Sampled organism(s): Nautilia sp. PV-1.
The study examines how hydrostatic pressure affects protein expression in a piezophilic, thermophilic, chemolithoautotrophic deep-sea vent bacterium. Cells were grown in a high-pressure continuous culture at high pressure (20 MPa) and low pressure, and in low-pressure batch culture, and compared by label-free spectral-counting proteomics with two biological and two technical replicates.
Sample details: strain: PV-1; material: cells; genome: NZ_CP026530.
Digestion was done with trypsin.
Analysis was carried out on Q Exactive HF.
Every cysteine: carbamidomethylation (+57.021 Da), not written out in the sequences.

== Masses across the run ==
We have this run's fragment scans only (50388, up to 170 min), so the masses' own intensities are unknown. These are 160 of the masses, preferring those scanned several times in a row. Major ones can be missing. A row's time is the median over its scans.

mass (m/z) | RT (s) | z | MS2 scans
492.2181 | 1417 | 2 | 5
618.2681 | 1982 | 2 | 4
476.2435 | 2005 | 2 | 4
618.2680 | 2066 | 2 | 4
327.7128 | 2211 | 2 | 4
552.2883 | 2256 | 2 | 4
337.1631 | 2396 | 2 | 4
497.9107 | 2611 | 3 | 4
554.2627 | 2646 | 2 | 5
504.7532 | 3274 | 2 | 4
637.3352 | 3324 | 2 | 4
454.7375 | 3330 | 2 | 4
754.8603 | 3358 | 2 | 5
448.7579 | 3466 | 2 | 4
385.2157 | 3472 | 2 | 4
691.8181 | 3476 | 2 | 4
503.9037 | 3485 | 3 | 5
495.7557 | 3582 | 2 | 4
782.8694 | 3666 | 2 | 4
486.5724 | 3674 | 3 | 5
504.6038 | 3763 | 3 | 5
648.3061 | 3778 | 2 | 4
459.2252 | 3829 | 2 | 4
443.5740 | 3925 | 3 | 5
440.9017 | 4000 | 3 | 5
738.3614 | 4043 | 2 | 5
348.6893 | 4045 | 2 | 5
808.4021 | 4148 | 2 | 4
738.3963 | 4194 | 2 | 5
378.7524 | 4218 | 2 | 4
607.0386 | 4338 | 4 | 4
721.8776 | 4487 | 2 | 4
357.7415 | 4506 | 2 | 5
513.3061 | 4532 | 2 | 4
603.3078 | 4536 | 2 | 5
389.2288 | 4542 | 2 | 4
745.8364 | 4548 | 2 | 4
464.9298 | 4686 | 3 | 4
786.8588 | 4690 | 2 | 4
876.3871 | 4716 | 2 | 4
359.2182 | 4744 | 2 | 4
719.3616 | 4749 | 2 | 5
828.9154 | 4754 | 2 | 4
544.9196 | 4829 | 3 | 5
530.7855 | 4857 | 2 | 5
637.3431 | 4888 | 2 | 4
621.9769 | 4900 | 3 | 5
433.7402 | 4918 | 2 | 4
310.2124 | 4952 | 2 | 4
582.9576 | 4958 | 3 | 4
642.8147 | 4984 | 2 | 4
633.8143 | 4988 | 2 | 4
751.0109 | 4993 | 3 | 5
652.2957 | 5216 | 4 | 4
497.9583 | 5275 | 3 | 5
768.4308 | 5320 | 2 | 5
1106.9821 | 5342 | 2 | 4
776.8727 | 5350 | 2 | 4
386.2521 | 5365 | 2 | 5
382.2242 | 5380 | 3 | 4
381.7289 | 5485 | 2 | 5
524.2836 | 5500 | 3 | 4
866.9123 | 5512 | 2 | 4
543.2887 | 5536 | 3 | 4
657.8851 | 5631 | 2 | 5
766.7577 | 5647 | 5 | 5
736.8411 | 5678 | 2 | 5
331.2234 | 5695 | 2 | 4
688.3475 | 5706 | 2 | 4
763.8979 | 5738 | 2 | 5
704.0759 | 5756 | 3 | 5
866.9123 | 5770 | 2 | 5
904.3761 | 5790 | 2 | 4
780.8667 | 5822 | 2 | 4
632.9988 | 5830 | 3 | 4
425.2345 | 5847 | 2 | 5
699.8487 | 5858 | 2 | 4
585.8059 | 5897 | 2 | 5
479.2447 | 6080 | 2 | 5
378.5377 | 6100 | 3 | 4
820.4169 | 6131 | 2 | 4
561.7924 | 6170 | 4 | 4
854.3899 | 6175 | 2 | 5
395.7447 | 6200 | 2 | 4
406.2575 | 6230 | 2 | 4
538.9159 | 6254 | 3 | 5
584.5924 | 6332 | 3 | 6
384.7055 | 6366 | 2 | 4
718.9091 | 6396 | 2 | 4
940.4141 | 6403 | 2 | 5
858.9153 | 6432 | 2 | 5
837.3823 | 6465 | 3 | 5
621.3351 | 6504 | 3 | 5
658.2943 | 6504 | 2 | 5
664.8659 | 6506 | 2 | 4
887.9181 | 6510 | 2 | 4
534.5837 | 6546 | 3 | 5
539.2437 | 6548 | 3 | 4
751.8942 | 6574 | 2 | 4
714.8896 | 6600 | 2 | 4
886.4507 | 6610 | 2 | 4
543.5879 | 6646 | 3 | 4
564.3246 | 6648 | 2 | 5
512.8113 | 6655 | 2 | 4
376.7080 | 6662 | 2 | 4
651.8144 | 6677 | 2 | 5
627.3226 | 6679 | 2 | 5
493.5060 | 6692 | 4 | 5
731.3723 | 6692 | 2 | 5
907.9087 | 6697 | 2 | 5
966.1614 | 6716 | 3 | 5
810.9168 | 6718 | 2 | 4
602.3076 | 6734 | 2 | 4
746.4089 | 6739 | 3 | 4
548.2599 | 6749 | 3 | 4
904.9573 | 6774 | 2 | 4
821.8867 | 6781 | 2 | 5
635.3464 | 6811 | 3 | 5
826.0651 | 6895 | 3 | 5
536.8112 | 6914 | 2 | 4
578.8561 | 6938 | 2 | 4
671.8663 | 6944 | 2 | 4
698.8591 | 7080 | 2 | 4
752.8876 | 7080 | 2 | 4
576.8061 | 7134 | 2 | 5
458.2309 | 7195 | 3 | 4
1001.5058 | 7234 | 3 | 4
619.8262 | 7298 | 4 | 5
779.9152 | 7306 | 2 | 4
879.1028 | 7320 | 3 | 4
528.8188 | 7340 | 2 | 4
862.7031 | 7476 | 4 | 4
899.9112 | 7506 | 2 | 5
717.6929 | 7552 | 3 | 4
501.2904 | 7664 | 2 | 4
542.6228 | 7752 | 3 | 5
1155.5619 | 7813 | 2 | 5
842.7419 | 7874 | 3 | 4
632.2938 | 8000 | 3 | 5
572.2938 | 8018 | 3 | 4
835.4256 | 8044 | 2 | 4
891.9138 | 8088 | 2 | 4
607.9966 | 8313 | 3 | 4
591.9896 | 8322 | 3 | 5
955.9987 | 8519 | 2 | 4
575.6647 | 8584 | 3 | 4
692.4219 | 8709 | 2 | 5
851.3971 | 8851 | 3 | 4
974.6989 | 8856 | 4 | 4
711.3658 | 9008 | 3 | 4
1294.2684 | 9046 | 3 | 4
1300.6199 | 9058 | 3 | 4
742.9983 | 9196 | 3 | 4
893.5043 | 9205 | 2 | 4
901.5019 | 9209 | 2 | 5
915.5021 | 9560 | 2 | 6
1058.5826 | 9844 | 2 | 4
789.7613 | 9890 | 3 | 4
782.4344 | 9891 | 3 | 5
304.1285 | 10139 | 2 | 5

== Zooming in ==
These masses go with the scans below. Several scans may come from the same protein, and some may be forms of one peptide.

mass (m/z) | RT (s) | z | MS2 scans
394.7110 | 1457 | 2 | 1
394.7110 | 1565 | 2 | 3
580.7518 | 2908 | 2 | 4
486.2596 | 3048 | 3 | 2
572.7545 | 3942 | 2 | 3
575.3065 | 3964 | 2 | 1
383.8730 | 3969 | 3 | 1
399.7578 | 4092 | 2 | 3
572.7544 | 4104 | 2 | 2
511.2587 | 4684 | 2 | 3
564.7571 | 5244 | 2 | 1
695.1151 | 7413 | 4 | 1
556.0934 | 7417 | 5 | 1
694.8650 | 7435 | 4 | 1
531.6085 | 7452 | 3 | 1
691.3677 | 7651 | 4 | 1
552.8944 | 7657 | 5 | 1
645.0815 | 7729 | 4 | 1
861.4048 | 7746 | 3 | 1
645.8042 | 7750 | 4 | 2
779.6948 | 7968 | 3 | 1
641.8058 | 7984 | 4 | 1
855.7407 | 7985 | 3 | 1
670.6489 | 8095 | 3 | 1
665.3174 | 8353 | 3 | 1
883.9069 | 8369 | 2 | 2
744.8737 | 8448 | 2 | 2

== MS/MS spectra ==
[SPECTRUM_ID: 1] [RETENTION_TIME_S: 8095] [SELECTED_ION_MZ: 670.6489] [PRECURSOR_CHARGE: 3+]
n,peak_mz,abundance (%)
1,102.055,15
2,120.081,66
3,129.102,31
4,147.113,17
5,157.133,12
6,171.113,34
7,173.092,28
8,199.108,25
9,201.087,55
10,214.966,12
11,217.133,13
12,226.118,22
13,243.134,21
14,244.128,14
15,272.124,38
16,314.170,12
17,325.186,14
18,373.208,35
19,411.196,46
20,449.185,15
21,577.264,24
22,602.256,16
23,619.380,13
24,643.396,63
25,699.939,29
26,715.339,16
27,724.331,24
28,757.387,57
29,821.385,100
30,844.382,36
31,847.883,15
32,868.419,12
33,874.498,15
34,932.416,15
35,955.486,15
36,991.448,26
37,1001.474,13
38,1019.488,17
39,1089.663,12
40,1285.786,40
Suggested sequence: DKWGDIEFPTPFGM(ox)PEK (99%)
Source protein: ATP-citrate synthase (ATP-citrate (Pro-S-)-lyase) (NAMH_0713, B9L916, Nautilia profundicola)
Ions assigned: 821.385 y7; 120.081 imm(F); 757.387 y7-CH4SO; 411.196 y7 2+; 844.382 b7; 373.208 y3; 171.113 internal PT-CO; 129.102 y1-H2O; 991.448 b8; 199.108 internal PT; 577.264 y5; 724.331 y6; 226.118 b2-H2O; 243.134 internal IE; 1019.488 y9; 147.113 y1; 602.256 b5; 715.339 b6; 932.416 b16 2+; 955.486 y9-CH4SO; 449.185 internal PFGM(ox); 102.055 imm(E); 244.128 b2; 1001.474 y9-H2O

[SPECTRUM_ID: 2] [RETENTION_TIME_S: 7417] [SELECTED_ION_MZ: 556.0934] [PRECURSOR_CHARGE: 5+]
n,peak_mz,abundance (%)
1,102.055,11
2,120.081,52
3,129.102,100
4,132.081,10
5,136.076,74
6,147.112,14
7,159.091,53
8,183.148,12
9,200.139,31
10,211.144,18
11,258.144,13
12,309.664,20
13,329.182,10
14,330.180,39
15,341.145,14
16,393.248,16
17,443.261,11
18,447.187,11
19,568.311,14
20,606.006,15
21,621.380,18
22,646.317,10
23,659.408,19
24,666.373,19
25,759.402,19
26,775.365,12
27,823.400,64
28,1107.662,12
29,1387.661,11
Suggested sequence: AKEPGYEWLNEKPLVAKPDM(ox)LFGK (90%)
Source protein: ATP-citrate synthase (ATP-citrate (Pro-S-)-lyase) (NAMH_0713, B9L916, Nautilia profundicola)
Ions assigned: 129.102 y1-H2O; 136.076 imm(Y); 823.400 y7; 159.091 imm(W); 120.081 imm(F); 200.139 b2; 759.402 y7-CH4SO; 666.373 y12 2+; 211.144 internal PL; 606.006 y16 3+; 568.311 y15 3+; 147.112 y1; 258.144 internal KE; 183.148 internal PL-CO; 775.365 b7; 102.055 imm(E); 447.187 internal EPGY; 646.317 b6; 329.182 b3

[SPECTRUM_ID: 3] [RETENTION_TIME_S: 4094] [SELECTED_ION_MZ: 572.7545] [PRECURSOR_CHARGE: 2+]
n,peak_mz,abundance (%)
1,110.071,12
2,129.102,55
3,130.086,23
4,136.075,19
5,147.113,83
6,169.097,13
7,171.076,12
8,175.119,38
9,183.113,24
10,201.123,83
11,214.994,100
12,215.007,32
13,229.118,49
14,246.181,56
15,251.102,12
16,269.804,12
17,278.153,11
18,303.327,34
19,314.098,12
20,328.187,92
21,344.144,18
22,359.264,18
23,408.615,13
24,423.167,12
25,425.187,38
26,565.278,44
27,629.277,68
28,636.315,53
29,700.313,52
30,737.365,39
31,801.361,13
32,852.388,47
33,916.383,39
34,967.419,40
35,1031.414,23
Suggested sequence: LDDTAGFM(ox)MK (75%); LDDTAGFMM(ox)K (25%)
Same sequence; the site is what is uncertain.
Source protein: ATP-citrate synthase (ATP-citrate (Pro-S-)-lyase) (NAMH_0713, B9L916, Nautilia profundicola)
Ions assigned for the leading candidate: 201.123 a2; 147.113 y1; 629.277 y5; 129.102 y1-H2O; 636.315 y6-CH4SO; 700.313 y6; 229.118 b2; 852.388 y8-CH4SO; 565.278 y5-CH4SO; 967.419 y9-CH4SO; 916.383 y8; 737.365 y7-CH4SO; 425.187 y3; 130.086 y1-NH3; 1031.414 y9; 344.144 b3; 801.361 y7; 423.167 internal AGFM(ox); 278.153 y2

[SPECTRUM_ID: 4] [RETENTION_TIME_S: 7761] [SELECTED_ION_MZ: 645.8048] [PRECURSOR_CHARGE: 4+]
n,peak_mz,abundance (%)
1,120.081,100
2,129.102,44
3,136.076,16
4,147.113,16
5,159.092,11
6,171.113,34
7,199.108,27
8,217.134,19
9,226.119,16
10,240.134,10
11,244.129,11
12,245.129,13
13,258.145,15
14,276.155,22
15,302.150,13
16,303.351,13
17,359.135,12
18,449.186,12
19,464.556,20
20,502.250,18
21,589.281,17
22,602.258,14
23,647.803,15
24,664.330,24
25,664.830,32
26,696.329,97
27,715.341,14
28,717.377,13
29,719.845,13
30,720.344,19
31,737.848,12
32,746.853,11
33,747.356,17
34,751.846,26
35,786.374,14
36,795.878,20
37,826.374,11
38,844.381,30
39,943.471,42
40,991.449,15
Relative to scan 1, the neutral mass is about 570.27 Da heavier. Recurring here: that scan's b2, b5, b6, b7, b8 and y1. Moved by the same mass, divided by the ion's charge: that scan's y3 to 943.471 (y8 here), y7 2+ to 696.329 (y12 2+ here).
Suggested sequence: DKWGDIEFPTPFGM(ox)PEKSPEEK (99%)
Source protein: ATP-citrate synthase (ATP-citrate (Pro-S-)-lyase) (NAMH_0713, B9L916, Nautilia profundicola)
Ions assigned: 120.081 imm(F); 696.329 y12 2+; 129.102 y1-H2O; 943.471 y8; 171.113 internal PT-CO; 664.830 y12-CH4SO 2+ 13C; 844.381 b7; 199.108 internal PT; 664.330 y12-CH4SO 2+; 276.155 y2; 464.556 y12 3+; 217.134 internal FP-CO; 502.250 y4; 747.356 y13 2+ 13C; 589.281 y5; 226.119 b2-H2O; 147.113 y1; 647.803 y11 2+; 991.449 b8; 258.145 y2-H2O; 786.374 y14-H2O 2+; 715.341 b6; 602.258 b5; 302.150 internal PFG; 717.377 y6; 245.129 internal FP; 737.848 y13-H2O 2+; 449.186 internal PFGM(ox); 359.135 internal WGD; 159.092 imm(W); 746.853 y13 2+; 244.129 b2; 826.374 b7-H2O

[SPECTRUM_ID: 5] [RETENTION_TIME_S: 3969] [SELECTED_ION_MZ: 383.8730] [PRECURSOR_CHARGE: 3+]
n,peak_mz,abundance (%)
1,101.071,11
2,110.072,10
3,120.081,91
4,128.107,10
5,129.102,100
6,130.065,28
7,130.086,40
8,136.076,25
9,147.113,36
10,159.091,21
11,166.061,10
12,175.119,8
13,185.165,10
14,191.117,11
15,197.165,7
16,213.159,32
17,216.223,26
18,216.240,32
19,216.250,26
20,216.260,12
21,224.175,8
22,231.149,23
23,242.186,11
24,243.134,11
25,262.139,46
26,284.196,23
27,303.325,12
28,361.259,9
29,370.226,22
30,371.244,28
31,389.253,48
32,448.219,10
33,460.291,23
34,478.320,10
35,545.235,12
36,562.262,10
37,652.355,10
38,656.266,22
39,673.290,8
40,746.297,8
Suggested sequence: KLFAQNWDK (99%)
Source protein: ATP-citrate synthase (ATP-citrate (Pro-S-)-lyase) (NAMH_0713, B9L916, Nautilia profundicola)
Ions assigned: 129.102 y1-H2O; 120.081 imm(F); 389.253 b3; 262.139 y2; 130.086 y1-NH3; 147.113 y1; 371.244 b3-H2O; 460.291 b4; 159.091 imm(W); 545.235 y4-NH3; 101.071 imm(Q); 242.186 b2; 562.262 y4; 448.219 y3; 361.259 a3; 673.290 y5-NH3; 224.175 b2-H2O

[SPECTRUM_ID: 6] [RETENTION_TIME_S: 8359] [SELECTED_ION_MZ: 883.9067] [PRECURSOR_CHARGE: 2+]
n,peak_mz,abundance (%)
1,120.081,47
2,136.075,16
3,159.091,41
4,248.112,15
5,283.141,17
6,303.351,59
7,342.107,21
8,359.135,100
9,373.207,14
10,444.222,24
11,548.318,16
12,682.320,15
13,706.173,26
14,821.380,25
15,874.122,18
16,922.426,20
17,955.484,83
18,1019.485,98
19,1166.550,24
Relative to scan 1, the neutral mass is about 243.13 Da lighter. The peaks in common include that scan's y3, y7 and y9. Moved by the same mass: that scan's b5 to 359.135 (b3 here).
Suggested sequence: WGDIEFPTPFGM(ox)PEK (90%)
Source protein: ATP-citrate synthase (ATP-citrate (Pro-S-)-lyase) (NAMH_0713, B9L916, Nautilia profundicola)
Ions assigned: 359.135 b3; 1019.485 y9; 955.484 y9-CH4SO; 120.081 imm(F); 159.091 imm(W); 821.380 y7; 1166.550 y10; 922.426 y8; 373.207 y3

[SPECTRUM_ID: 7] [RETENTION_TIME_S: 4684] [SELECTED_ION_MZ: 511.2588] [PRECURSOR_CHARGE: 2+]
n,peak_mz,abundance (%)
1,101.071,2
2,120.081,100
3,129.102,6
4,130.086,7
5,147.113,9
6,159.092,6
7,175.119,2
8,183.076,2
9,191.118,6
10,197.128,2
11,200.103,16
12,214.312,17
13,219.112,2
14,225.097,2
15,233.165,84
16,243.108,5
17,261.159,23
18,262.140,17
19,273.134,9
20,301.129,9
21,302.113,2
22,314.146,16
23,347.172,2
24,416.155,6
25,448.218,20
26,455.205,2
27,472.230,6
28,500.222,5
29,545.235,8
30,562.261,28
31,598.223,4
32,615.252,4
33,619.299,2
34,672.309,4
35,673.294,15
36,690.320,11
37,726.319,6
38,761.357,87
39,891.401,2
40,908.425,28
Relative to scan 5, the neutral mass is about 128.09 Da lighter. Recurring here: that scan's y1, y2, y3 and y4. Moved by the same mass: that scan's b3 to 261.159 (b2 here).
Suggested sequence: LFAQNWDK (99%)
Source protein: ATP-citrate synthase (ATP-citrate (Pro-S-)-lyase) (NAMH_0713, B9L916, Nautilia profundicola)
Ions assigned: 120.081 imm(F); 761.357 y6; 233.165 a2; 562.261 y4; 908.425 y7; 261.159 b2; 448.218 y3; 262.140 y2; 314.146 internal AQN; 200.103 internal AQ; 673.294 y5-NH3; 690.320 y5; 147.113 y1; 301.129 internal NW; 273.134 internal NW-CO; 545.235 y4-NH3; 130.086 y1-NH3; 191.118 internal FA-CO; 129.102 y1-H2O; 416.155 internal NWD; 159.092 imm(W); 500.222 internal AQNW; 243.108 internal QN; 672.309 y5-H2O; 101.071 imm(Q); 347.172 internal FAQ; 219.112 internal FA; 891.401 y7-NH3; 302.113 internal WD

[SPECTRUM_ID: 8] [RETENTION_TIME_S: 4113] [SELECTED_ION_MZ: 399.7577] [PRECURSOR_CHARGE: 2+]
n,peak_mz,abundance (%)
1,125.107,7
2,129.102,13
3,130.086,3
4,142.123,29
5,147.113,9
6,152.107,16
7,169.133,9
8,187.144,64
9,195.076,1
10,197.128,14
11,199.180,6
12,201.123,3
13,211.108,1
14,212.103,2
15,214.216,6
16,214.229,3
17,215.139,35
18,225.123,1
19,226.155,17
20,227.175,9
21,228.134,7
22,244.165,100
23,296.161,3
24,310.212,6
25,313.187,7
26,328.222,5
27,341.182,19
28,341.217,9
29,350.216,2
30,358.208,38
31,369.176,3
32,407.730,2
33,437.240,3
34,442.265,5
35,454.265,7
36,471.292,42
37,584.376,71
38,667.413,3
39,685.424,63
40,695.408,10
Suggested sequence: LTILNPK (99%)
Source protein: ATP-citrate synthase (ATP-citrate (Pro-S-)-lyase) (NAMH_0713, B9L916, Nautilia profundicola)
Ions assigned: 244.165 y2; 584.376 y5; 187.144 a2; 685.424 y6; 471.292 y4; 358.208 y3; 215.139 b2; 341.182 y3-NH3; 226.155 y2-H2O; 197.128 b2-H2O; 129.102 y1-H2O; 341.217 internal ILN; 147.113 y1; 227.175 internal IL; 228.134 internal LN; 454.265 y4-NH3; 310.212 b3-H2O; 199.180 internal IL-CO; 328.222 b3; 442.265 internal TILN; 667.413 y6-H2O; 130.086 y1-NH3; 212.103 internal NP

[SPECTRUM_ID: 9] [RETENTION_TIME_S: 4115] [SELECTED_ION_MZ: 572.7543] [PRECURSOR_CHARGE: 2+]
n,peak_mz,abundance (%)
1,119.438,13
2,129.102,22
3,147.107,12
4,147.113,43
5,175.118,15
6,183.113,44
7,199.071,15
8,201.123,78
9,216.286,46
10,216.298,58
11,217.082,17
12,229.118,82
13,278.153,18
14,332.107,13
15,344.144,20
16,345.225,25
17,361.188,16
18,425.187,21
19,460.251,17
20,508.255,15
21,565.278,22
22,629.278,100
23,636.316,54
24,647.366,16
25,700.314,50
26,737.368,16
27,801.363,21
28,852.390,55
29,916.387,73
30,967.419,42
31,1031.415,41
Suggested sequence: LDDTAGFM(ox)MK (90%); LDDTAGFMM(ox)K (10%)
Same sequence; the site is what is uncertain.
Source protein: ATP-citrate synthase (ATP-citrate (Pro-S-)-lyase) (NAMH_0713, B9L916, Nautilia profundicola)
Ions assigned for the leading candidate: 629.278 y5; 229.118 b2; 201.123 a2; 916.387 y8; 852.390 y8-CH4SO; 636.316 y6-CH4SO; 700.314 y6; 147.113 y1; 967.419 y9-CH4SO; 1031.415 y9; 129.102 y1-H2O; 565.278 y5-CH4SO; 425.187 y3; 801.363 y7; 344.144 b3; 278.153 y2; 217.082 internal DT; 361.188 y3-CH4SO; 737.368 y7-CH4SO; 508.255 y4-CH4SO; 199.071 internal DT-H2O; 332.107 internal DDT

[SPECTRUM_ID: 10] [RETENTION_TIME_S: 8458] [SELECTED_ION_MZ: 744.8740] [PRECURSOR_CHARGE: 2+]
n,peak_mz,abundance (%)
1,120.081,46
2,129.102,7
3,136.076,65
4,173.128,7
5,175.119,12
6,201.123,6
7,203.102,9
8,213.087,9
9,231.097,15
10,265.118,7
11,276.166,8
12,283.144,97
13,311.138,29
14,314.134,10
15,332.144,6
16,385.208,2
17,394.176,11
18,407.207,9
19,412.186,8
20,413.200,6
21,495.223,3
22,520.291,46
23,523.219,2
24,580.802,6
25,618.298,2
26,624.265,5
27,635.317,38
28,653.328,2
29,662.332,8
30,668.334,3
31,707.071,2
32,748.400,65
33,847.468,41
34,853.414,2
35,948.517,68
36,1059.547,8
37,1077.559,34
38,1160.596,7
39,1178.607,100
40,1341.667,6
Suggested sequence: FYTETVLDLMTR (99%)
Source protein: ATP-citrate synthase (ATP-citrate (Pro-S-)-lyase) (NAMH_0713, B9L916, Nautilia profundicola)
Ions assigned: 1178.607 y10; 283.144 a2; 948.517 y8; 136.076 imm(Y); 748.400 y6; 520.291 y4; 120.081 imm(F); 847.468 y7; 635.317 y5; 1077.559 y9; 311.138 b2; 231.097 internal TE; 175.119 y1; 394.176 b3-H2O; 314.134 internal TET-H2O; 407.207 y3; 203.102 internal TE-CO; 213.087 internal TE-H2O; 276.166 y2; 1059.547 y9-H2O; 412.186 b3; 662.332 y11-H2O 2+; 173.128 internal TV-CO; 1160.596 y10-H2O; 265.118 internal YT; 332.144 internal TET; 580.802 y10-H2O 2+; 1341.667 y11; 201.123 internal TV; 624.265 b5-H2O; 523.219 b4-H2O

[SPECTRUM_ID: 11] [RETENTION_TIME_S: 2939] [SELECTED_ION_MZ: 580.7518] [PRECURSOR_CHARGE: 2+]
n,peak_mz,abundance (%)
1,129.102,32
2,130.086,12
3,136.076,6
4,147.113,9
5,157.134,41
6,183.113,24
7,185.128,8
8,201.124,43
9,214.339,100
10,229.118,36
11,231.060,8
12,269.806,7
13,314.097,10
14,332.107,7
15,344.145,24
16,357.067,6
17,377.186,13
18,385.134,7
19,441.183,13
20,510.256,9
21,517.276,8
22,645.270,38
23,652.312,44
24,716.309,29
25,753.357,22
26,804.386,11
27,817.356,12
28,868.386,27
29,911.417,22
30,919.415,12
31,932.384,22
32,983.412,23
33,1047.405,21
Compared with scan 9, the neutral mass is about 16.00 Da heavier. Recurring here: that scan's b2, b3 and y1. Moved by the same mass: that scan's y3 to 441.183, y5 to 645.270, y6 to 716.309, y7 to 817.356, y8 to 932.384.
Suggested sequence: LDDTAGFM(ox)M(ox)K (99%)
Source protein: ATP-citrate synthase (ATP-citrate (Pro-S-)-lyase) (NAMH_0713, B9L916, Nautilia profundicola)
Ions assigned: 652.312 y6-CH4SO; 201.124 a2; 645.270 y5; 229.118 b2; 129.102 y1-H2O; 716.309 y6; 868.386 y8-CH4SO; 344.145 b3; 983.412 y9-CH4SO; 753.357 y7-CH4SO; 932.384 y8; 1047.405 y9; 377.186 y3-CH4SO; 441.183 y3; 817.356 y7; 130.086 y1-NH3; 314.097 internal DDT-H2O; 147.113 y1; 332.107 internal DDT

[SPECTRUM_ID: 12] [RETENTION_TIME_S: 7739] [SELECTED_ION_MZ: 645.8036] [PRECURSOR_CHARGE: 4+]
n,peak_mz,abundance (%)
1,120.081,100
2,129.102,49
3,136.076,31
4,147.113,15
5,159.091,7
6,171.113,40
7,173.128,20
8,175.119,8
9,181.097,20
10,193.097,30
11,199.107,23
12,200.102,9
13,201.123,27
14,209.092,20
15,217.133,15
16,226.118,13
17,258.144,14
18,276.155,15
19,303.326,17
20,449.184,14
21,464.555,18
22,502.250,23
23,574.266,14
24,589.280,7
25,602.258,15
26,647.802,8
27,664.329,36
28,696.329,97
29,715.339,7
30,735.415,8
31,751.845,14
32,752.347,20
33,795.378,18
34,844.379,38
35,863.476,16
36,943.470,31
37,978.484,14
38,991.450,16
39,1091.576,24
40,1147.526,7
Same precursor as scan 4 and at about the same time. Shared peaks include that scan's y1, y2, y4, y5, y8, y11 2+, y12 2+ and y12 3+.
Suggested sequence: DKWGDIEFPTPFGM(ox)PEKSPEEK (99%)
Source protein: ATP-citrate synthase (ATP-citrate (Pro-S-)-lyase) (NAMH_0713, B9L916, Nautilia profundicola)
Ions assigned: 120.081 imm(F); 696.329 y12 2+; 129.102 y1-H2O; 171.113 internal PT-CO; 844.379 b7; 664.329 y12-CH4SO 2+; 943.470 y8; 502.250 y4; 199.107 internal PT; 181.097 internal PT-H2O; 464.555 y12 3+; 795.378 y14 2+; 991.450 b8; 147.113 y1; 602.258 b5; 276.155 y2; 574.266 y10 2+; 258.144 y2-H2O; 449.184 internal PFGM(ox); 226.118 b2-H2O; 647.802 y11 2+; 159.091 imm(W); 715.339 b6; 589.280 y5; 1147.526 y10

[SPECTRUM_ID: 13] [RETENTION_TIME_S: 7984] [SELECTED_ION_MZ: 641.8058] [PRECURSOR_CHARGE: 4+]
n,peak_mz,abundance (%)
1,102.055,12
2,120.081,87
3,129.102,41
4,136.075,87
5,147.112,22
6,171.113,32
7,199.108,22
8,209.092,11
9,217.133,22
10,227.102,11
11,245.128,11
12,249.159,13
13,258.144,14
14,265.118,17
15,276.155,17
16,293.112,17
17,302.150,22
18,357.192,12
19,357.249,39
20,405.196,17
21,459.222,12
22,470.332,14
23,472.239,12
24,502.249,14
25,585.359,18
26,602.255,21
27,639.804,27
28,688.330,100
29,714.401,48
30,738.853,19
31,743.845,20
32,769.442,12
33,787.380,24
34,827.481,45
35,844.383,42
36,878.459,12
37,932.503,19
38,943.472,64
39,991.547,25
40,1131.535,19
Relative to scan 12, the neutral mass is about 15.99 Da lighter. Recurring here: scan 12's b5, b7, y1, y2, y4 and y8. Shifted by that mass, divided by the ion's charge: scan 12's y10 to 1131.535, y11 2+ to 639.804, y12 2+ to 688.330, y12 3+ to 459.222, y14 2+ to 787.380.
Suggested sequence: DKWGDIEFPTPFGMPEKSPEEK (99%)
Source protein: ATP-citrate synthase (ATP-citrate (Pro-S-)-lyase) (NAMH_0713, B9L916, Nautilia profundicola)
Ions assigned: 688.330 y12 2+; 120.081 imm(F); 943.472 y8; 844.383 b7; 129.102 y1-H2O; 171.113 internal PT-CO; 639.804 y11 2+; 787.380 y14 2+; 217.133 internal FP-CO; 199.108 internal PT; 302.150 internal PFG; 147.112 y1; 602.255 b5; 1131.535 y10; 738.853 y13 2+; 405.196 y3; 276.155 y2; 258.144 y2-H2O; 502.249 y4; 102.055 imm(E); 472.239 y8 2+; 459.222 y12 3+; 227.102 b2-NH3; 245.128 internal FP

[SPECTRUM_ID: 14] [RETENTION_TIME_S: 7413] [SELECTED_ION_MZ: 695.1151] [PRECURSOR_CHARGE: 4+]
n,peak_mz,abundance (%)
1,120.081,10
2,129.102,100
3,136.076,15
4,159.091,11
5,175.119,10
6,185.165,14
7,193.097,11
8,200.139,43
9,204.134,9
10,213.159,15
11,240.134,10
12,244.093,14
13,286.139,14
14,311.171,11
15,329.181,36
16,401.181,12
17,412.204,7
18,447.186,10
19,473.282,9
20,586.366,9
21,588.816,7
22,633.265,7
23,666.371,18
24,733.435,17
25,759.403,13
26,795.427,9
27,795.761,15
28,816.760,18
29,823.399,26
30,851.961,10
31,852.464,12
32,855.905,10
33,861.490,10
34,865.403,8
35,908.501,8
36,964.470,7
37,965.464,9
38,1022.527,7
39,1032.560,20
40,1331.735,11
Suggested sequence: AKEPGYEWLNEKPLVAKPDM(ox)LFGK with an M+1 precursor (90%)
Source protein: ATP-citrate synthase (ATP-citrate (Pro-S-)-lyase) (NAMH_0713, B9L916, Nautilia profundicola)
Ions assigned: 129.102 y1-H2O; 200.139 b2; 329.181 b3; 823.399 y7; 816.760 y21 3+; 666.371 y12 2+; 136.076 imm(Y); 759.403 y7-CH4SO; 852.464 y15 2+ 13C; 159.091 imm(W); 311.171 b3-H2O; 1331.735 y12; 851.961 y15 2+; 120.081 imm(F); 447.186 internal EPGY; 204.134 y2; 908.501 y16 2+; 1022.527 y9; 412.204 y7 2+; 633.265 internal PGYEW

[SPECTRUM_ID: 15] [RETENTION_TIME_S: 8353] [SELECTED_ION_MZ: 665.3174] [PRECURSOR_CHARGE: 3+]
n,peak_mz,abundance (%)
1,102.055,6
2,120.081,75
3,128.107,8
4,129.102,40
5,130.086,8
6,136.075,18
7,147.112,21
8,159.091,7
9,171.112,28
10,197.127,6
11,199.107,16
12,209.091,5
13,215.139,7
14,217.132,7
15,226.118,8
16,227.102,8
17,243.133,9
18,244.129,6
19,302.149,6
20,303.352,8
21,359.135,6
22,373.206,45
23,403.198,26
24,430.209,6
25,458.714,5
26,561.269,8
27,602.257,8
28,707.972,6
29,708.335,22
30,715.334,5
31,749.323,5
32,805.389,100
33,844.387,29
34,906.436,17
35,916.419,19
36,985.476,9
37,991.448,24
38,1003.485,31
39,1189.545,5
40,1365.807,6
Compared with scan 1, this peptide measures about 15.99 Da lighter. The peaks in common include that scan's b2, b5, b6, b7, b8, y1 and y3. Moved by the same mass, divided by the ion's charge: scan 1's y5 to 561.269, y6 to 708.335, y7 to 805.389, y7 2+ to 403.198, y9 to 1003.485.
Suggested sequence: DKWGDIEFPTPFGMPEK (99%)
Source protein: ATP-citrate synthase (ATP-citrate (Pro-S-)-lyase) (NAMH_0713, B9L916, Nautilia profundicola)
Ions assigned: 805.389 y7; 120.081 imm(F); 373.206 y3; 129.102 y1-H2O; 1003.485 y9; 844.387 b7; 171.112 internal PT-CO; 403.198 y7 2+; 991.448 b8; 708.335 y6; 147.112 y1; 906.436 y8; 199.107 internal PT; 985.476 y9-H2O; 243.133 internal IE; 561.269 y5; 602.257 b5; 226.118 b2-H2O; 130.086 y1-NH3; 227.102 b2-NH3; 159.091 imm(W); 215.139 internal IE-CO; 244.129 b2; 302.149 internal PFG; 430.209 b3; 359.135 internal WGD; 102.055 imm(E); 1189.545 b10; 715.334 b6

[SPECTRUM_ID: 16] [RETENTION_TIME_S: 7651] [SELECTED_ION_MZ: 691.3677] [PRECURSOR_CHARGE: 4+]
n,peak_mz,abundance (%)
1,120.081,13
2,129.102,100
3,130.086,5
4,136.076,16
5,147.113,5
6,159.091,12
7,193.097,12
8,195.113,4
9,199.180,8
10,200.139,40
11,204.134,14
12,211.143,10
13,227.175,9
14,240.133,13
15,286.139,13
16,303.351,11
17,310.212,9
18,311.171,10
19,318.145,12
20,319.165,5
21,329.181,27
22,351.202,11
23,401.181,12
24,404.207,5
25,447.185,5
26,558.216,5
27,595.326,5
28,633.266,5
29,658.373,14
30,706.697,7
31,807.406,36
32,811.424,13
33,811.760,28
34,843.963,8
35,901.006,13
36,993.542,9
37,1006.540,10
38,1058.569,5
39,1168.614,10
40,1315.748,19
Suggested sequence: AKEPGYEWLNEKPLVAKPDMLFGK with an M+2 precursor (90%)
Source protein: ATP-citrate synthase (ATP-citrate (Pro-S-)-lyase) (NAMH_0713, B9L916, Nautilia profundicola)
Ions assigned: 129.102 y1-H2O; 200.139 b2; 807.406 y7; 811.760 y21 3+ 13C; 329.181 b3; 1315.748 y12; 136.076 imm(Y); 204.134 y2; 658.373 y12 2+; 811.424 y21 3+; 120.081 imm(F); 159.091 imm(W); 318.145 internal PGY; 351.202 y3; 211.143 internal PL; 1006.540 y9; 311.171 b3-H2O; 993.542 y17 2+; 310.212 internal PLV; 843.963 y15 2+; 447.185 internal EPGY; 595.326 y5; 147.113 y1; 404.207 y7 2+; 130.086 y1-NH3; 633.266 internal PGYEW

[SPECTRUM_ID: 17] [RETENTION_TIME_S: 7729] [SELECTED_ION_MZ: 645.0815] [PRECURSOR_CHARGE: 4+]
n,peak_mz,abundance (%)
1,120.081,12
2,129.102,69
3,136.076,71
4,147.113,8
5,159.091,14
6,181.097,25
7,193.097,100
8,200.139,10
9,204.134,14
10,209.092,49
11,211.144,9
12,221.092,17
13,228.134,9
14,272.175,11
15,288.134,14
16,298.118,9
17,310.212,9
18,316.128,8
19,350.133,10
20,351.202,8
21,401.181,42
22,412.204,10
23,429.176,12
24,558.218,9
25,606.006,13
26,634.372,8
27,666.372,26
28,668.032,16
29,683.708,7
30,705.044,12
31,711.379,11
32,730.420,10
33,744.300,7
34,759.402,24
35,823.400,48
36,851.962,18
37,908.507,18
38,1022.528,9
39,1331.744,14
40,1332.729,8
Compared with scan 2, the neutral mass is about 199.13 Da lighter. Shared peaks include that scan's y1, y7, y12 2+ and y16 3+.
Suggested sequence: EPGYEWLNEKPLVAKPDM(ox)LFGK (90%)
Source protein: ATP-citrate synthase (ATP-citrate (Pro-S-)-lyase) (NAMH_0713, B9L916, Nautilia profundicola)
Ions assigned: 193.097 internal GY-CO; 136.076 imm(Y); 129.102 y1-H2O; 209.092 b2-H2O; 823.400 y7; 666.372 y12 2+; 759.402 y7-CH4SO; 908.507 y16 2+; 851.962 y15 2+; 221.092 internal GY; 668.032 y17 3+; 159.091 imm(W); 1331.744 y12; 204.134 y2; 288.134 internal EW-CO; 606.006 y16 3+; 120.081 imm(F); 429.176 b4-H2O; 412.204 y7 2+; 200.139 internal AK; 350.133 internal GYE; 730.420 y13 2+; 558.218 b5-H2O; 1022.528 y9; 228.134 internal LN; 211.144 internal PL; 310.212 internal PLV; 298.118 internal EW-H2O; 147.113 y1; 634.372 y12-CH4SO 2+; 351.202 y3; 316.128 internal EW; 744.300 b6-H2O

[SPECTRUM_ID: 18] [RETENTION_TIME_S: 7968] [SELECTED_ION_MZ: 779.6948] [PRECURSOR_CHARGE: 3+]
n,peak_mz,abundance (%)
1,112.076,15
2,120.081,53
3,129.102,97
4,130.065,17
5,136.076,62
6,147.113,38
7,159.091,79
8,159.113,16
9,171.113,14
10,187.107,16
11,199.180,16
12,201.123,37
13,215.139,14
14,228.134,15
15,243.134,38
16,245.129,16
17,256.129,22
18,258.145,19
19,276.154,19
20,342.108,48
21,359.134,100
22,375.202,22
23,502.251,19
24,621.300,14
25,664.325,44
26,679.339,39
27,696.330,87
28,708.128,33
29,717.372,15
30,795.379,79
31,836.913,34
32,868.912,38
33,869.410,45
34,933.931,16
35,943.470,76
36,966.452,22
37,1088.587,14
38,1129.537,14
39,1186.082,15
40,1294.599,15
Compared with scan 12, this peptide measures about 243.12 Da lighter. Recurring here: that scan's y1, y2, y4, y8, y12 2+ and y14 2+. Moved by the same mass: that scan's b5 to 359.134 (b3 here).
Suggested sequence: WGDIEFPTPFGM(ox)PEKSPEEK (99%)
Source protein: ATP-citrate synthase (ATP-citrate (Pro-S-)-lyase) (NAMH_0713, B9L916, Nautilia profundicola)
Ions assigned: 359.134 b3; 129.102 y1-H2O; 696.330 y12 2+; 159.091 imm(W); 795.379 y14 2+; 943.470 y8; 120.081 imm(F); 869.410 y15 2+ 13C; 664.325 y12-CH4SO 2+; 243.134 internal IE; 147.113 y1; 868.912 y15 2+; 836.913 y15-CH4SO 2+; 258.145 y2-H2O; 276.154 y2; 502.251 y4; 245.129 internal FP; 1294.599 y11; 717.372 y6; 215.139 internal IE-CO

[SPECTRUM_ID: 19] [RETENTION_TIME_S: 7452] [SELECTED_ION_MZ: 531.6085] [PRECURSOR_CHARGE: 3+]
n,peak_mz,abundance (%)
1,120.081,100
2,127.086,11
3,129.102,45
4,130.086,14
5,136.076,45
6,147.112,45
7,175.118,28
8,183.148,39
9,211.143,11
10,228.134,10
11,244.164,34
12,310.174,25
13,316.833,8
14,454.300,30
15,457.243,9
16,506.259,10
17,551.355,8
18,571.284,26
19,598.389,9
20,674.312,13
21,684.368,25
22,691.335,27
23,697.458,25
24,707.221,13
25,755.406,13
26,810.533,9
Suggested sequence: KDVYANFAINFYK (99%)
Source protein: ATP-citrate synthase (ATP-citrate (Pro-S-)-lyase) (NAMH_0713, B9L916, Nautilia profundicola)
Ions assigned: 120.081 imm(F); 129.102 y1-H2O; 136.076 imm(Y); 147.112 y1; 691.335 b6; 571.284 y4; 684.368 y5; 310.174 y2; 130.086 y1-NH3; 755.406 y6; 674.312 b6-NH3; 506.259 b4; 228.134 internal IN; 457.243 y3

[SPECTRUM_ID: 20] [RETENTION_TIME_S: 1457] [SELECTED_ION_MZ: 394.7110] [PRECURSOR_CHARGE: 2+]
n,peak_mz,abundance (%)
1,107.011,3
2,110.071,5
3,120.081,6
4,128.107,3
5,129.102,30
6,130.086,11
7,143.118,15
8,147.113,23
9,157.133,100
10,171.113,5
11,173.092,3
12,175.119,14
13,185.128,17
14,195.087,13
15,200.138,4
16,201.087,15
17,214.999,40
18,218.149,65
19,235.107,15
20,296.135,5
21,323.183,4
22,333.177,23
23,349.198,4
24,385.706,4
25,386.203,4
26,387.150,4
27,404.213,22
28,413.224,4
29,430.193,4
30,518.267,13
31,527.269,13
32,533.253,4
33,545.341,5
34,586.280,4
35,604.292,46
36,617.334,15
Suggested sequence: AIAEADAK (99%)
Source protein: ATP-citrate synthase (ATP-citrate (Pro-S-)-lyase) (NAMH_0713, B9L916, Nautilia profundicola)
Ions assigned: 157.133 a2; 218.149 y2; 604.292 y6; 129.102 y1-H2O; 333.177 y3; 147.113 y1; 404.213 y4; 185.128 b2; 201.087 internal AE; 130.086 y1-NH3; 533.253 y5; 586.280 y6-H2O; 387.150 internal AEAD; 200.138 y2-H2O; 386.203 y4-H2O; 385.706 precursor-H2O 2+; 173.092 internal AE-CO

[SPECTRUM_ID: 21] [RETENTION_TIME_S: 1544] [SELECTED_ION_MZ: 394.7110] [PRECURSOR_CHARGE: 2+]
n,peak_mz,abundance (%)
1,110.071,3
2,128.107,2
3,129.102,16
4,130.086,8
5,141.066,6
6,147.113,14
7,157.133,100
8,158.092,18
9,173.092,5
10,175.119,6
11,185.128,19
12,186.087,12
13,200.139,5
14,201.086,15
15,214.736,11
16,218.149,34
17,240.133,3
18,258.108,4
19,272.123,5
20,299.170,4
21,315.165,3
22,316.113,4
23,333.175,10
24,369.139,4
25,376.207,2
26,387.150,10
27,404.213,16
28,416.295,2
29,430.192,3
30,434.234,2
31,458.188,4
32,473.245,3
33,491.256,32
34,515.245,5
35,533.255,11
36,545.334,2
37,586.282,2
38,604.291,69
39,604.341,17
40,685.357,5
Same precursor as scan 20. The peaks in common include scan 20's b2, y1, y2, y3, y4, y5 and y6.
Suggested sequence: AIAEADAK (99%)
Source protein: ATP-citrate synthase (ATP-citrate (Pro-S-)-lyase) (NAMH_0713, B9L916, Nautilia profundicola)
Ions assigned: 157.133 a2; 604.291 y6; 218.149 y2; 185.128 b2; 404.213 y4; 129.102 y1-H2O; 201.086 internal AE; 147.113 y1; 533.255 y5; 387.150 internal AEAD; 333.175 y3; 130.086 y1-NH3; 173.092 internal AE-CO; 200.139 y2-H2O; 272.123 internal AEA; 515.245 y5-H2O; 316.113 internal EAD; 258.108 internal ADA; 315.165 y3-H2O; 586.282 y6-H2O
Further peaks fit a co-eluting peptide: NAIGTTGR, charge 2, m/z 395.21; its peaks: 175.119 y1; 186.087 b2; 299.170 b3; 434.234 y4; 491.256 y5; 604.341 y6

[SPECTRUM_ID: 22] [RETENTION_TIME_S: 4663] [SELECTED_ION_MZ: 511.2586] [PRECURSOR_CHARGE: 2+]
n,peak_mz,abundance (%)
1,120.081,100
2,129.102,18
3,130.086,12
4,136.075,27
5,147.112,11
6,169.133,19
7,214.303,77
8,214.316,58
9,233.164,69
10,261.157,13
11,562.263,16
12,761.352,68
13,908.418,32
The same precursor as scan 7 and at about the same time. The peaks in common include that scan's b2, y1, y4, y6 and y7.
Suggested sequence: LFAQNWDK (98%)
Source protein: ATP-citrate synthase (ATP-citrate (Pro-S-)-lyase) (NAMH_0713, B9L916, Nautilia profundicola)
Ions assigned: 120.081 imm(F); 233.164 a2; 761.352 y6; 908.418 y7; 129.102 y1-H2O; 562.263 y4; 261.157 b2; 130.086 y1-NH3; 147.112 y1

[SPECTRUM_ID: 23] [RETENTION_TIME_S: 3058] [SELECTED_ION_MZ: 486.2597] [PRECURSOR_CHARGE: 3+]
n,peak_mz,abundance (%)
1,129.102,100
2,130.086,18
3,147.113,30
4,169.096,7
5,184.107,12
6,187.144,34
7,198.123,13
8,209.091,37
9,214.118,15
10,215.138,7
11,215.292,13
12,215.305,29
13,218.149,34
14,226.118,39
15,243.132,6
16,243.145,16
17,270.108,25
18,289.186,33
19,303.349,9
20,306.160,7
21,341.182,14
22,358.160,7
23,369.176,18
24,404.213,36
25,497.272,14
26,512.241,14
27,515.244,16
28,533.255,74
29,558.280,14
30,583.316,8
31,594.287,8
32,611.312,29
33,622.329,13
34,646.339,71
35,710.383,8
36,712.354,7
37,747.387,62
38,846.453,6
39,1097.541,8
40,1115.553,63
Suggested sequence: VNKPGDVTLEDAAK (99%)
Source protein: ATP-citrate synthase (ATP-citrate (Pro-S-)-lyase) (NAMH_0713, B9L916, Nautilia profundicola)
Ions assigned: 129.102 y1-H2O; 533.255 y5; 646.339 y6; 1115.553 y11; 747.387 y7; 404.213 y4; 187.144 internal TL-CO; 218.149 y2; 289.186 y3; 147.113 y1; 611.312 b6; 270.108 internal PGD; 130.086 y1-NH3; 369.176 internal PGDV; 515.244 y5-H2O; 243.145 internal NK; 214.118 b2; 558.280 y11 2+; 622.329 y12 2+; 583.316 a6; 1097.541 y11-H2O; 594.287 b6-NH3; 710.383 b7; 306.160 b6 2+; 358.160 internal LED; 215.138 internal TL; 243.132 internal LE; 846.453 y8

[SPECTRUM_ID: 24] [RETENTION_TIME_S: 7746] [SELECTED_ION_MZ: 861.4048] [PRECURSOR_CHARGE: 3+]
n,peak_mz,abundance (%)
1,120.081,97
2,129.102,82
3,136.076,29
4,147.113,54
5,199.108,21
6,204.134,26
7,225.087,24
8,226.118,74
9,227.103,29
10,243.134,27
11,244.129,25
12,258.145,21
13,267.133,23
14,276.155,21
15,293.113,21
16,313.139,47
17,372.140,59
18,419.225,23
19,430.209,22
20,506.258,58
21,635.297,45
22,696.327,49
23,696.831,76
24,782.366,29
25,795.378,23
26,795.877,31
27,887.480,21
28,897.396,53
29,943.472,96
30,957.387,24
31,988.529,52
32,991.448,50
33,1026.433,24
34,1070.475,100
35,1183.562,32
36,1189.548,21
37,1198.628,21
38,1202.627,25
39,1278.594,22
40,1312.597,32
Suggested sequence: DKWGDIEFPTPFGM(ox)PEKSPEEK with an M+2 precursor (90%)
Source protein: ATP-citrate synthase (ATP-citrate (Pro-S-)-lyase) (NAMH_0713, B9L916, Nautilia profundicola)
Ions assigned: 120.081 imm(F); 943.472 y8; 129.102 y1-H2O; 696.831 y12 2+ 13C; 226.118 b2-H2O; 147.113 y1; 991.448 b8; 696.327 y12 2+; 635.297 b11-NH3 2+; 795.877 y14 2+ 13C; 227.103 b2-NH3; 243.134 internal IE; 244.129 b2; 795.378 y14 2+; 430.209 b3; 199.108 internal PT; 276.155 y2; 1189.548 b10; 258.145 y2-H2O

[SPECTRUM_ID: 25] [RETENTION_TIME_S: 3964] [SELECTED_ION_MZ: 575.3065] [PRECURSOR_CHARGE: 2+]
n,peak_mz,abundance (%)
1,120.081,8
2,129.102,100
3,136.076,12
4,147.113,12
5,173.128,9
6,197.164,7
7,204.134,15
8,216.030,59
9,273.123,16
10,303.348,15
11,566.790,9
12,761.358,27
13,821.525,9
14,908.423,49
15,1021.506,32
Compared with scan 7, the neutral mass is about 128.10 Da heavier. Shared peaks include that scan's y1, y6 and y7.
Suggested sequence: KLFAQNWDK (99%)
Source protein: ATP-citrate synthase (ATP-citrate (Pro-S-)-lyase) (NAMH_0713, B9L916, Nautilia profundicola)
Ions assigned: 129.102 y1-H2O; 908.423 y7; 1021.506 y8; 761.358 y6; 273.123 y4-NH3 2+; 147.113 y1; 566.790 precursor-NH3 2+; 120.081 imm(F)

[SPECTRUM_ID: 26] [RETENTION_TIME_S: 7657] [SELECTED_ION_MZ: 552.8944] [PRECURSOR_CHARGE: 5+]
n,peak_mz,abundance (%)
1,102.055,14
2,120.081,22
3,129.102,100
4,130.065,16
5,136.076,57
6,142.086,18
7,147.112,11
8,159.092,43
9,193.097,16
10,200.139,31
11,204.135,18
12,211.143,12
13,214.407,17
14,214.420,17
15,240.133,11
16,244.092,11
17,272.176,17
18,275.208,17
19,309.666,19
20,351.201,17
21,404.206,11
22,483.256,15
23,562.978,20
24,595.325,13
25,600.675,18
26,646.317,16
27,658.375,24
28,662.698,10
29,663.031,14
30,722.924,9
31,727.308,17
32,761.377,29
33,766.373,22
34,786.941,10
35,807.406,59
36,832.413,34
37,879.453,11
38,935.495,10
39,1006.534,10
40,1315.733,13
Compared with scan 2, this peptide measures about 15.99 Da lighter. Recurring here: that scan's b2, b6 and y1. Moved by the same mass, divided by the ion's charge: scan 2's y7 to 807.406, y12 2+ to 658.375, y15 3+ to 562.978, y16 3+ to 600.675.
Suggested sequence: AKEPGYEWLNEKPLVAKPDMLFGK (99%)
Source protein: ATP-citrate synthase (ATP-citrate (Pro-S-)-lyase) (NAMH_0713, B9L916, Nautilia profundicola)
Ions assigned: 129.102 y1-H2O; 807.406 y7; 136.076 imm(Y); 159.092 imm(W); 200.139 b2; 658.375 y12 2+; 120.081 imm(F); 562.978 y15 3+; 600.675 y16 3+; 204.135 y2; 351.201 y3; 646.317 b6; 483.256 b5; 663.031 y17 3+ 13C; 102.055 imm(E); 1315.733 y12; 595.325 y5; 211.143 internal PL; 244.092 internal NE; 147.112 y1; 404.206 y7 2+; 1006.534 y9; 662.698 y17 3+; 935.495 y8; 786.941 y14 2+

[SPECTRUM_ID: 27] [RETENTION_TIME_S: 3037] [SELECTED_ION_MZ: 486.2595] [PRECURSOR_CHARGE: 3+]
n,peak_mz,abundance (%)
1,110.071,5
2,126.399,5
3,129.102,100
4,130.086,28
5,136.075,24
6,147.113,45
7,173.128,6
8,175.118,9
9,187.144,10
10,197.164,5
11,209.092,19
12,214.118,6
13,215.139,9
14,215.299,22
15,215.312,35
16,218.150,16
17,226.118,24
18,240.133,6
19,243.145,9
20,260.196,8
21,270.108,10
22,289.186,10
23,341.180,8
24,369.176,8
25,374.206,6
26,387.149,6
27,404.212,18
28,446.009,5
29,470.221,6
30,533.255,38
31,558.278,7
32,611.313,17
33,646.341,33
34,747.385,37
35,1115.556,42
Same precursor as scan 23 and at about the same time. The peaks in common include that scan's y2, y3, y4, y5, y6, y7, y11 and y11 2+.
Suggested sequence: VNKPGDVTLEDAAK (99%)
Source protein: ATP-citrate synthase (ATP-citrate (Pro-S-)-lyase) (NAMH_0713, B9L916, Nautilia profundicola)
Ions assigned: 129.102 y1-H2O; 147.113 y1; 1115.556 y11; 533.255 y5; 747.385 y7; 646.341 y6; 130.086 y1-NH3; 404.212 y4; 611.313 b6; 218.150 y2; 289.186 y3; 270.108 internal PGD; 187.144 internal TL-CO; 215.139 internal TL; 243.145 internal NK; 369.176 internal PGDV; 558.278 y11 2+; 240.133 b5-NH3 2+; 214.118 b2; 470.221 internal PGDVT; 387.149 internal EDAA

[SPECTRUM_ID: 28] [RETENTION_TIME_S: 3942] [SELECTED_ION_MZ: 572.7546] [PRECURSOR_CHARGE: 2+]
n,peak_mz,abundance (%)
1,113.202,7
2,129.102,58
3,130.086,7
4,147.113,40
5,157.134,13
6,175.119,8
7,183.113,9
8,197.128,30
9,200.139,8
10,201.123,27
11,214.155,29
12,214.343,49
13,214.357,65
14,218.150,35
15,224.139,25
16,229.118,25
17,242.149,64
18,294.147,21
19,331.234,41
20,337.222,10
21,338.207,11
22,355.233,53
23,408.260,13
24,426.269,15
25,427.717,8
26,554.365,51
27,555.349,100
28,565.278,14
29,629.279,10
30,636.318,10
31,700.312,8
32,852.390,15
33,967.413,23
The same precursor as scan 9, but 3 min earlier. A modification may sit on another residue here, which would move the fragments between the two sites. The peaks in common include scan 9's b2, y1, y5 and y6.
Suggested sequence: LDDTAGFMM(ox)K (90%); LDDTAGFM(ox)MK (5%)
Same sequence; the site is what is uncertain.
Source protein: ATP-citrate synthase (ATP-citrate (Pro-S-)-lyase) (NAMH_0713, B9L916, Nautilia profundicola)
Ions assigned for the leading candidate: 129.102 y1-H2O; 147.113 y1; 201.123 a2; 229.118 b2; 967.413 y9-CH4SO; 294.147 y2; 852.390 y8-CH4SO; 565.278 y5-CH4SO; 636.318 y6-CH4SO; 629.279 y5; 700.312 y6; 130.086 y1-NH3

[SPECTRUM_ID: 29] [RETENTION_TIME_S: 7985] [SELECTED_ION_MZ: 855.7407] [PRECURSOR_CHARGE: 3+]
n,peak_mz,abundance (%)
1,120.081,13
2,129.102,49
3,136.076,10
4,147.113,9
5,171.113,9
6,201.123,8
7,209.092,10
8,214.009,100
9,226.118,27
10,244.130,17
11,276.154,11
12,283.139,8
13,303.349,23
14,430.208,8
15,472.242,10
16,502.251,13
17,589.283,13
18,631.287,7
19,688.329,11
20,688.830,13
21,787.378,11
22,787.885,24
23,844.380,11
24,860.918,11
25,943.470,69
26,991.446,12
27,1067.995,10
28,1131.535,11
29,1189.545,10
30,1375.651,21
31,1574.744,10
Suggested sequence: DKWGDIEFPTPFGMPEKSPEEK with an M+1 precursor (99%)
Source protein: ATP-citrate synthase (ATP-citrate (Pro-S-)-lyase) (NAMH_0713, B9L916, Nautilia profundicola)
Ions assigned: 943.470 y8; 129.102 y1-H2O; 226.118 b2-H2O; 787.885 y14 2+ 13C; 1375.651 y12; 244.130 b2; 502.251 y4; 589.283 y5; 688.830 y12 2+ 13C; 120.081 imm(F); 991.446 b8; 1131.535 y10; 688.329 y12 2+; 276.154 y2; 860.918 y15 2+; 844.380 b7; 787.378 y14 2+; 472.242 y8 2+; 1067.995 y19 2+; 1189.545 b10; 147.113 y1; 430.208 b3; 631.287 y11-NH3 2+

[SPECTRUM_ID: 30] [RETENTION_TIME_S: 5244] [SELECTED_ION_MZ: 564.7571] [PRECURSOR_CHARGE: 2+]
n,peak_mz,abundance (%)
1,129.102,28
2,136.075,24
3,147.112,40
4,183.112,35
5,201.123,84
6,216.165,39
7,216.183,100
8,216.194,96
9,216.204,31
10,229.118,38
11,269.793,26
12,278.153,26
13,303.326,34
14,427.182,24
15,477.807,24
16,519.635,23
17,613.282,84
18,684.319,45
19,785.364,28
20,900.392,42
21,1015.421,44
Compared with scan 9, the neutral mass is about 15.99 Da lighter. Recurring here: that scan's b2, y1 and y2. Shifted by that mass: that scan's y5 to 613.282, y6 to 684.319, y7 to 785.364, y8 to 900.392, y9 to 1015.421.
Suggested sequence: LDDTAGFMMK (99%)
Source protein: ATP-citrate synthase (ATP-citrate (Pro-S-)-lyase) (NAMH_0713, B9L916, Nautilia profundicola)
Ions assigned: 613.282 y5; 201.123 a2; 684.319 y6; 1015.421 y9; 900.392 y8; 147.112 y1; 229.118 b2; 129.102 y1-H2O; 785.364 y7; 278.153 y2; 427.182 b4-H2O

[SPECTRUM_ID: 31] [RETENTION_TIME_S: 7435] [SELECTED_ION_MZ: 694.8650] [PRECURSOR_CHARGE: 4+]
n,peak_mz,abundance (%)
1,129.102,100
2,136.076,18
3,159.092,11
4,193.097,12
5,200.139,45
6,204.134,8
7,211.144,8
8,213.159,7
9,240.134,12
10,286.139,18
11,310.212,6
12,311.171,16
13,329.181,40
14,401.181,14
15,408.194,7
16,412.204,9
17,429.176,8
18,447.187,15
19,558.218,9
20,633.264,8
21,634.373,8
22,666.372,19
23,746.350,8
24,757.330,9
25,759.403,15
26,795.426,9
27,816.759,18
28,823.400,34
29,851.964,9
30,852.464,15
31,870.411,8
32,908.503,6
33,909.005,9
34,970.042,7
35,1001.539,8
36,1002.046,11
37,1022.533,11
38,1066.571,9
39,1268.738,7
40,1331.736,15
Same neutral mass as scan 2, in a different charge state and at about the same time. Recurring here: that scan's b2, b3, y7 and y12 2+.
Suggested sequence: AKEPGYEWLNEKPLVAKPDM(ox)LFGK (90%)
Source protein: ATP-citrate synthase (ATP-citrate (Pro-S-)-lyase) (NAMH_0713, B9L916, Nautilia profundicola)
Ions assigned: 129.102 y1-H2O; 200.139 b2; 329.181 b3; 823.400 y7; 666.372 y12 2+; 816.759 y21 3+; 136.076 imm(Y); 311.171 b3-H2O; 447.187 internal EPGY; 1331.736 y12; 852.464 y15 2+ 13C; 759.403 y7-CH4SO; 1002.046 y17 2+ 13C; 159.092 imm(W); 1022.533 y9; 909.005 y16 2+ 13C; 851.964 y15 2+; 412.204 y7 2+; 204.134 y2; 746.350 internal PGYEWL; 211.144 internal PL; 634.373 y12-CH4SO 2+; 1001.539 y17 2+; 633.264 internal PGYEW; 408.194 internal M(ox)LF; 213.159 internal LV; 310.212 internal PLV; 908.503 y16 2+

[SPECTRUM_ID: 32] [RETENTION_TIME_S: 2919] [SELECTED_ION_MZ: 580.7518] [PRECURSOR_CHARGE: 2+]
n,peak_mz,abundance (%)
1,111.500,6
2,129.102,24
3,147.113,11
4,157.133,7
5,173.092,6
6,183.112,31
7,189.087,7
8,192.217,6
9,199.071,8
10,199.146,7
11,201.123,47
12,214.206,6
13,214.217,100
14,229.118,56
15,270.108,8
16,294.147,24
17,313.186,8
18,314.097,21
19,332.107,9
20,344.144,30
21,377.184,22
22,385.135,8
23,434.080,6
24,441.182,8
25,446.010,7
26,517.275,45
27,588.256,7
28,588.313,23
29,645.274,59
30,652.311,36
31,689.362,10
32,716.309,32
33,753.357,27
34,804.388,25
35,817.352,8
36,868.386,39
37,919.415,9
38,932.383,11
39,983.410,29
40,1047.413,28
The same precursor as scan 11 and at about the same time. Shared peaks include scan 11's b3, y1, y3, y5, y6, y7, y8 and y9.
Suggested sequence: LDDTAGFM(ox)M(ox)K (99%)
Source protein: ATP-citrate synthase (ATP-citrate (Pro-S-)-lyase) (NAMH_0713, B9L916, Nautilia profundicola)
Ions assigned: 645.274 y5; 229.118 b2; 201.123 a2; 868.386 y8-CH4SO; 652.311 y6-CH4SO; 716.309 y6; 344.144 b3; 983.410 y9-CH4SO; 1047.413 y9; 753.357 y7-CH4SO; 129.102 y1-H2O; 294.147 y2; 377.184 y3-CH4SO; 314.097 internal DDT-H2O; 932.383 y8; 147.113 y1; 332.107 internal DDT; 441.182 y3; 817.352 y7; 588.256 y4

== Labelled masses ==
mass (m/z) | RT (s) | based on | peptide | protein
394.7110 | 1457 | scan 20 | AIAEADAK | ATP-citrate synthase (ATP-citrate (Pro-S-)-lyase) (B9L916)
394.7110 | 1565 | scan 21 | AIAEADAK | ATP-citrate synthase (ATP-citrate (Pro-S-)-lyase) (B9L916)
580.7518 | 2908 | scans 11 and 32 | LDDTAGFM(ox)M(ox)K | ATP-citrate synthase (ATP-citrate (Pro-S-)-lyase) (B9L916)
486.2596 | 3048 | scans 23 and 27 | VNKPGDVTLEDAAK | ATP-citrate synthase (ATP-citrate (Pro-S-)-lyase) (B9L916)
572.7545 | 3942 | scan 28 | LDDTAGFMM(ox)K (site uncertain) | ATP-citrate synthase (ATP-citrate (Pro-S-)-lyase) (B9L916)
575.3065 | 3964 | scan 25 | KLFAQNWDK | ATP-citrate synthase (ATP-citrate (Pro-S-)-lyase) (B9L916)
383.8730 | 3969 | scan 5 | KLFAQNWDK | ATP-citrate synthase (ATP-citrate (Pro-S-)-lyase) (B9L916)
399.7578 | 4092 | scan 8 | LTILNPK | ATP-citrate synthase (ATP-citrate (Pro-S-)-lyase) (B9L916)
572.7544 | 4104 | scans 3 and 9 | LDDTAGFM(ox)MK (site uncertain) | ATP-citrate synthase (ATP-citrate (Pro-S-)-lyase) (B9L916)
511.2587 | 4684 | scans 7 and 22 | LFAQNWDK | ATP-citrate synthase (ATP-citrate (Pro-S-)-lyase) (B9L916)
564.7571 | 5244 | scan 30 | LDDTAGFMMK | ATP-citrate synthase (ATP-citrate (Pro-S-)-lyase) (B9L916)
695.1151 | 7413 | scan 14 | AKEPGYEWLNEKPLVAKPDM(ox)LFGK with an M+1 precursor | ATP-citrate synthase (ATP-citrate (Pro-S-)-lyase) (B9L916)
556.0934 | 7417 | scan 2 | AKEPGYEWLNEKPLVAKPDM(ox)LFGK | ATP-citrate synthase (ATP-citrate (Pro-S-)-lyase) (B9L916)
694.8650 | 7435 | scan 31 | AKEPGYEWLNEKPLVAKPDM(ox)LFGK | ATP-citrate synthase (ATP-citrate (Pro-S-)-lyase) (B9L916)
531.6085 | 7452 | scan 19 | KDVYANFAINFYK | ATP-citrate synthase (ATP-citrate (Pro-S-)-lyase) (B9L916)
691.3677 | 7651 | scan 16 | AKEPGYEWLNEKPLVAKPDMLFGK with an M+2 precursor | ATP-citrate synthase (ATP-citrate (Pro-S-)-lyase) (B9L916)
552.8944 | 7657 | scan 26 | AKEPGYEWLNEKPLVAKPDMLFGK | ATP-citrate synthase (ATP-citrate (Pro-S-)-lyase) (B9L916)
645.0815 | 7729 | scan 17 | EPGYEWLNEKPLVAKPDM(ox)LFGK | ATP-citrate synthase (ATP-citrate (Pro-S-)-lyase) (B9L916)
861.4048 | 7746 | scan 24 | DKWGDIEFPTPFGM(ox)PEKSPEEK with an M+2 precursor | ATP-citrate synthase (ATP-citrate (Pro-S-)-lyase) (B9L916)
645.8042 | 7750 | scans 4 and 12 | DKWGDIEFPTPFGM(ox)PEKSPEEK | ATP-citrate synthase (ATP-citrate (Pro-S-)-lyase) (B9L916)
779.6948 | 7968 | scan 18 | WGDIEFPTPFGM(ox)PEKSPEEK | ATP-citrate synthase (ATP-citrate (Pro-S-)-lyase) (B9L916)
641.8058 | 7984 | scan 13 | DKWGDIEFPTPFGMPEKSPEEK | ATP-citrate synthase (ATP-citrate (Pro-S-)-lyase) (B9L916)
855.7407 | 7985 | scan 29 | DKWGDIEFPTPFGMPEKSPEEK with an M+1 precursor | ATP-citrate synthase (ATP-citrate (Pro-S-)-lyase) (B9L916)
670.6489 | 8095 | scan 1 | DKWGDIEFPTPFGM(ox)PEK | ATP-citrate synthase (ATP-citrate (Pro-S-)-lyase) (B9L916)
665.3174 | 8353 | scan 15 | DKWGDIEFPTPFGMPEK | ATP-citrate synthase (ATP-citrate (Pro-S-)-lyase) (B9L916)
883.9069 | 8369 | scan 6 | WGDIEFPTPFGM(ox)PEK | ATP-citrate synthase (ATP-citrate (Pro-S-)-lyase) (B9L916)
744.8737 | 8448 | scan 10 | FYTETVLDLMTR | ATP-citrate synthase (ATP-citrate (Pro-S-)-lyase) (B9L916)

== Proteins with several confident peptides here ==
- Scans 1, 2, 3, 4, 5, 6, 7, 8, 9, 10, 11, 12, 13, 14, 15, 16, 17, 18, 19, 20, 21, 22, 23, 24, 25, 26, 27, 28, 29, 30, 31 and 32: 14 peptides of ATP-citrate synthase (ATP-citrate (Pro-S-)-lyase) (NAMH_0713, B9L916, Nautilia profundicola). These scans cover residues 13-21, 45-68, 79-92, 191-203, 234-273, 280-286 and 333-344 of its 444 residues.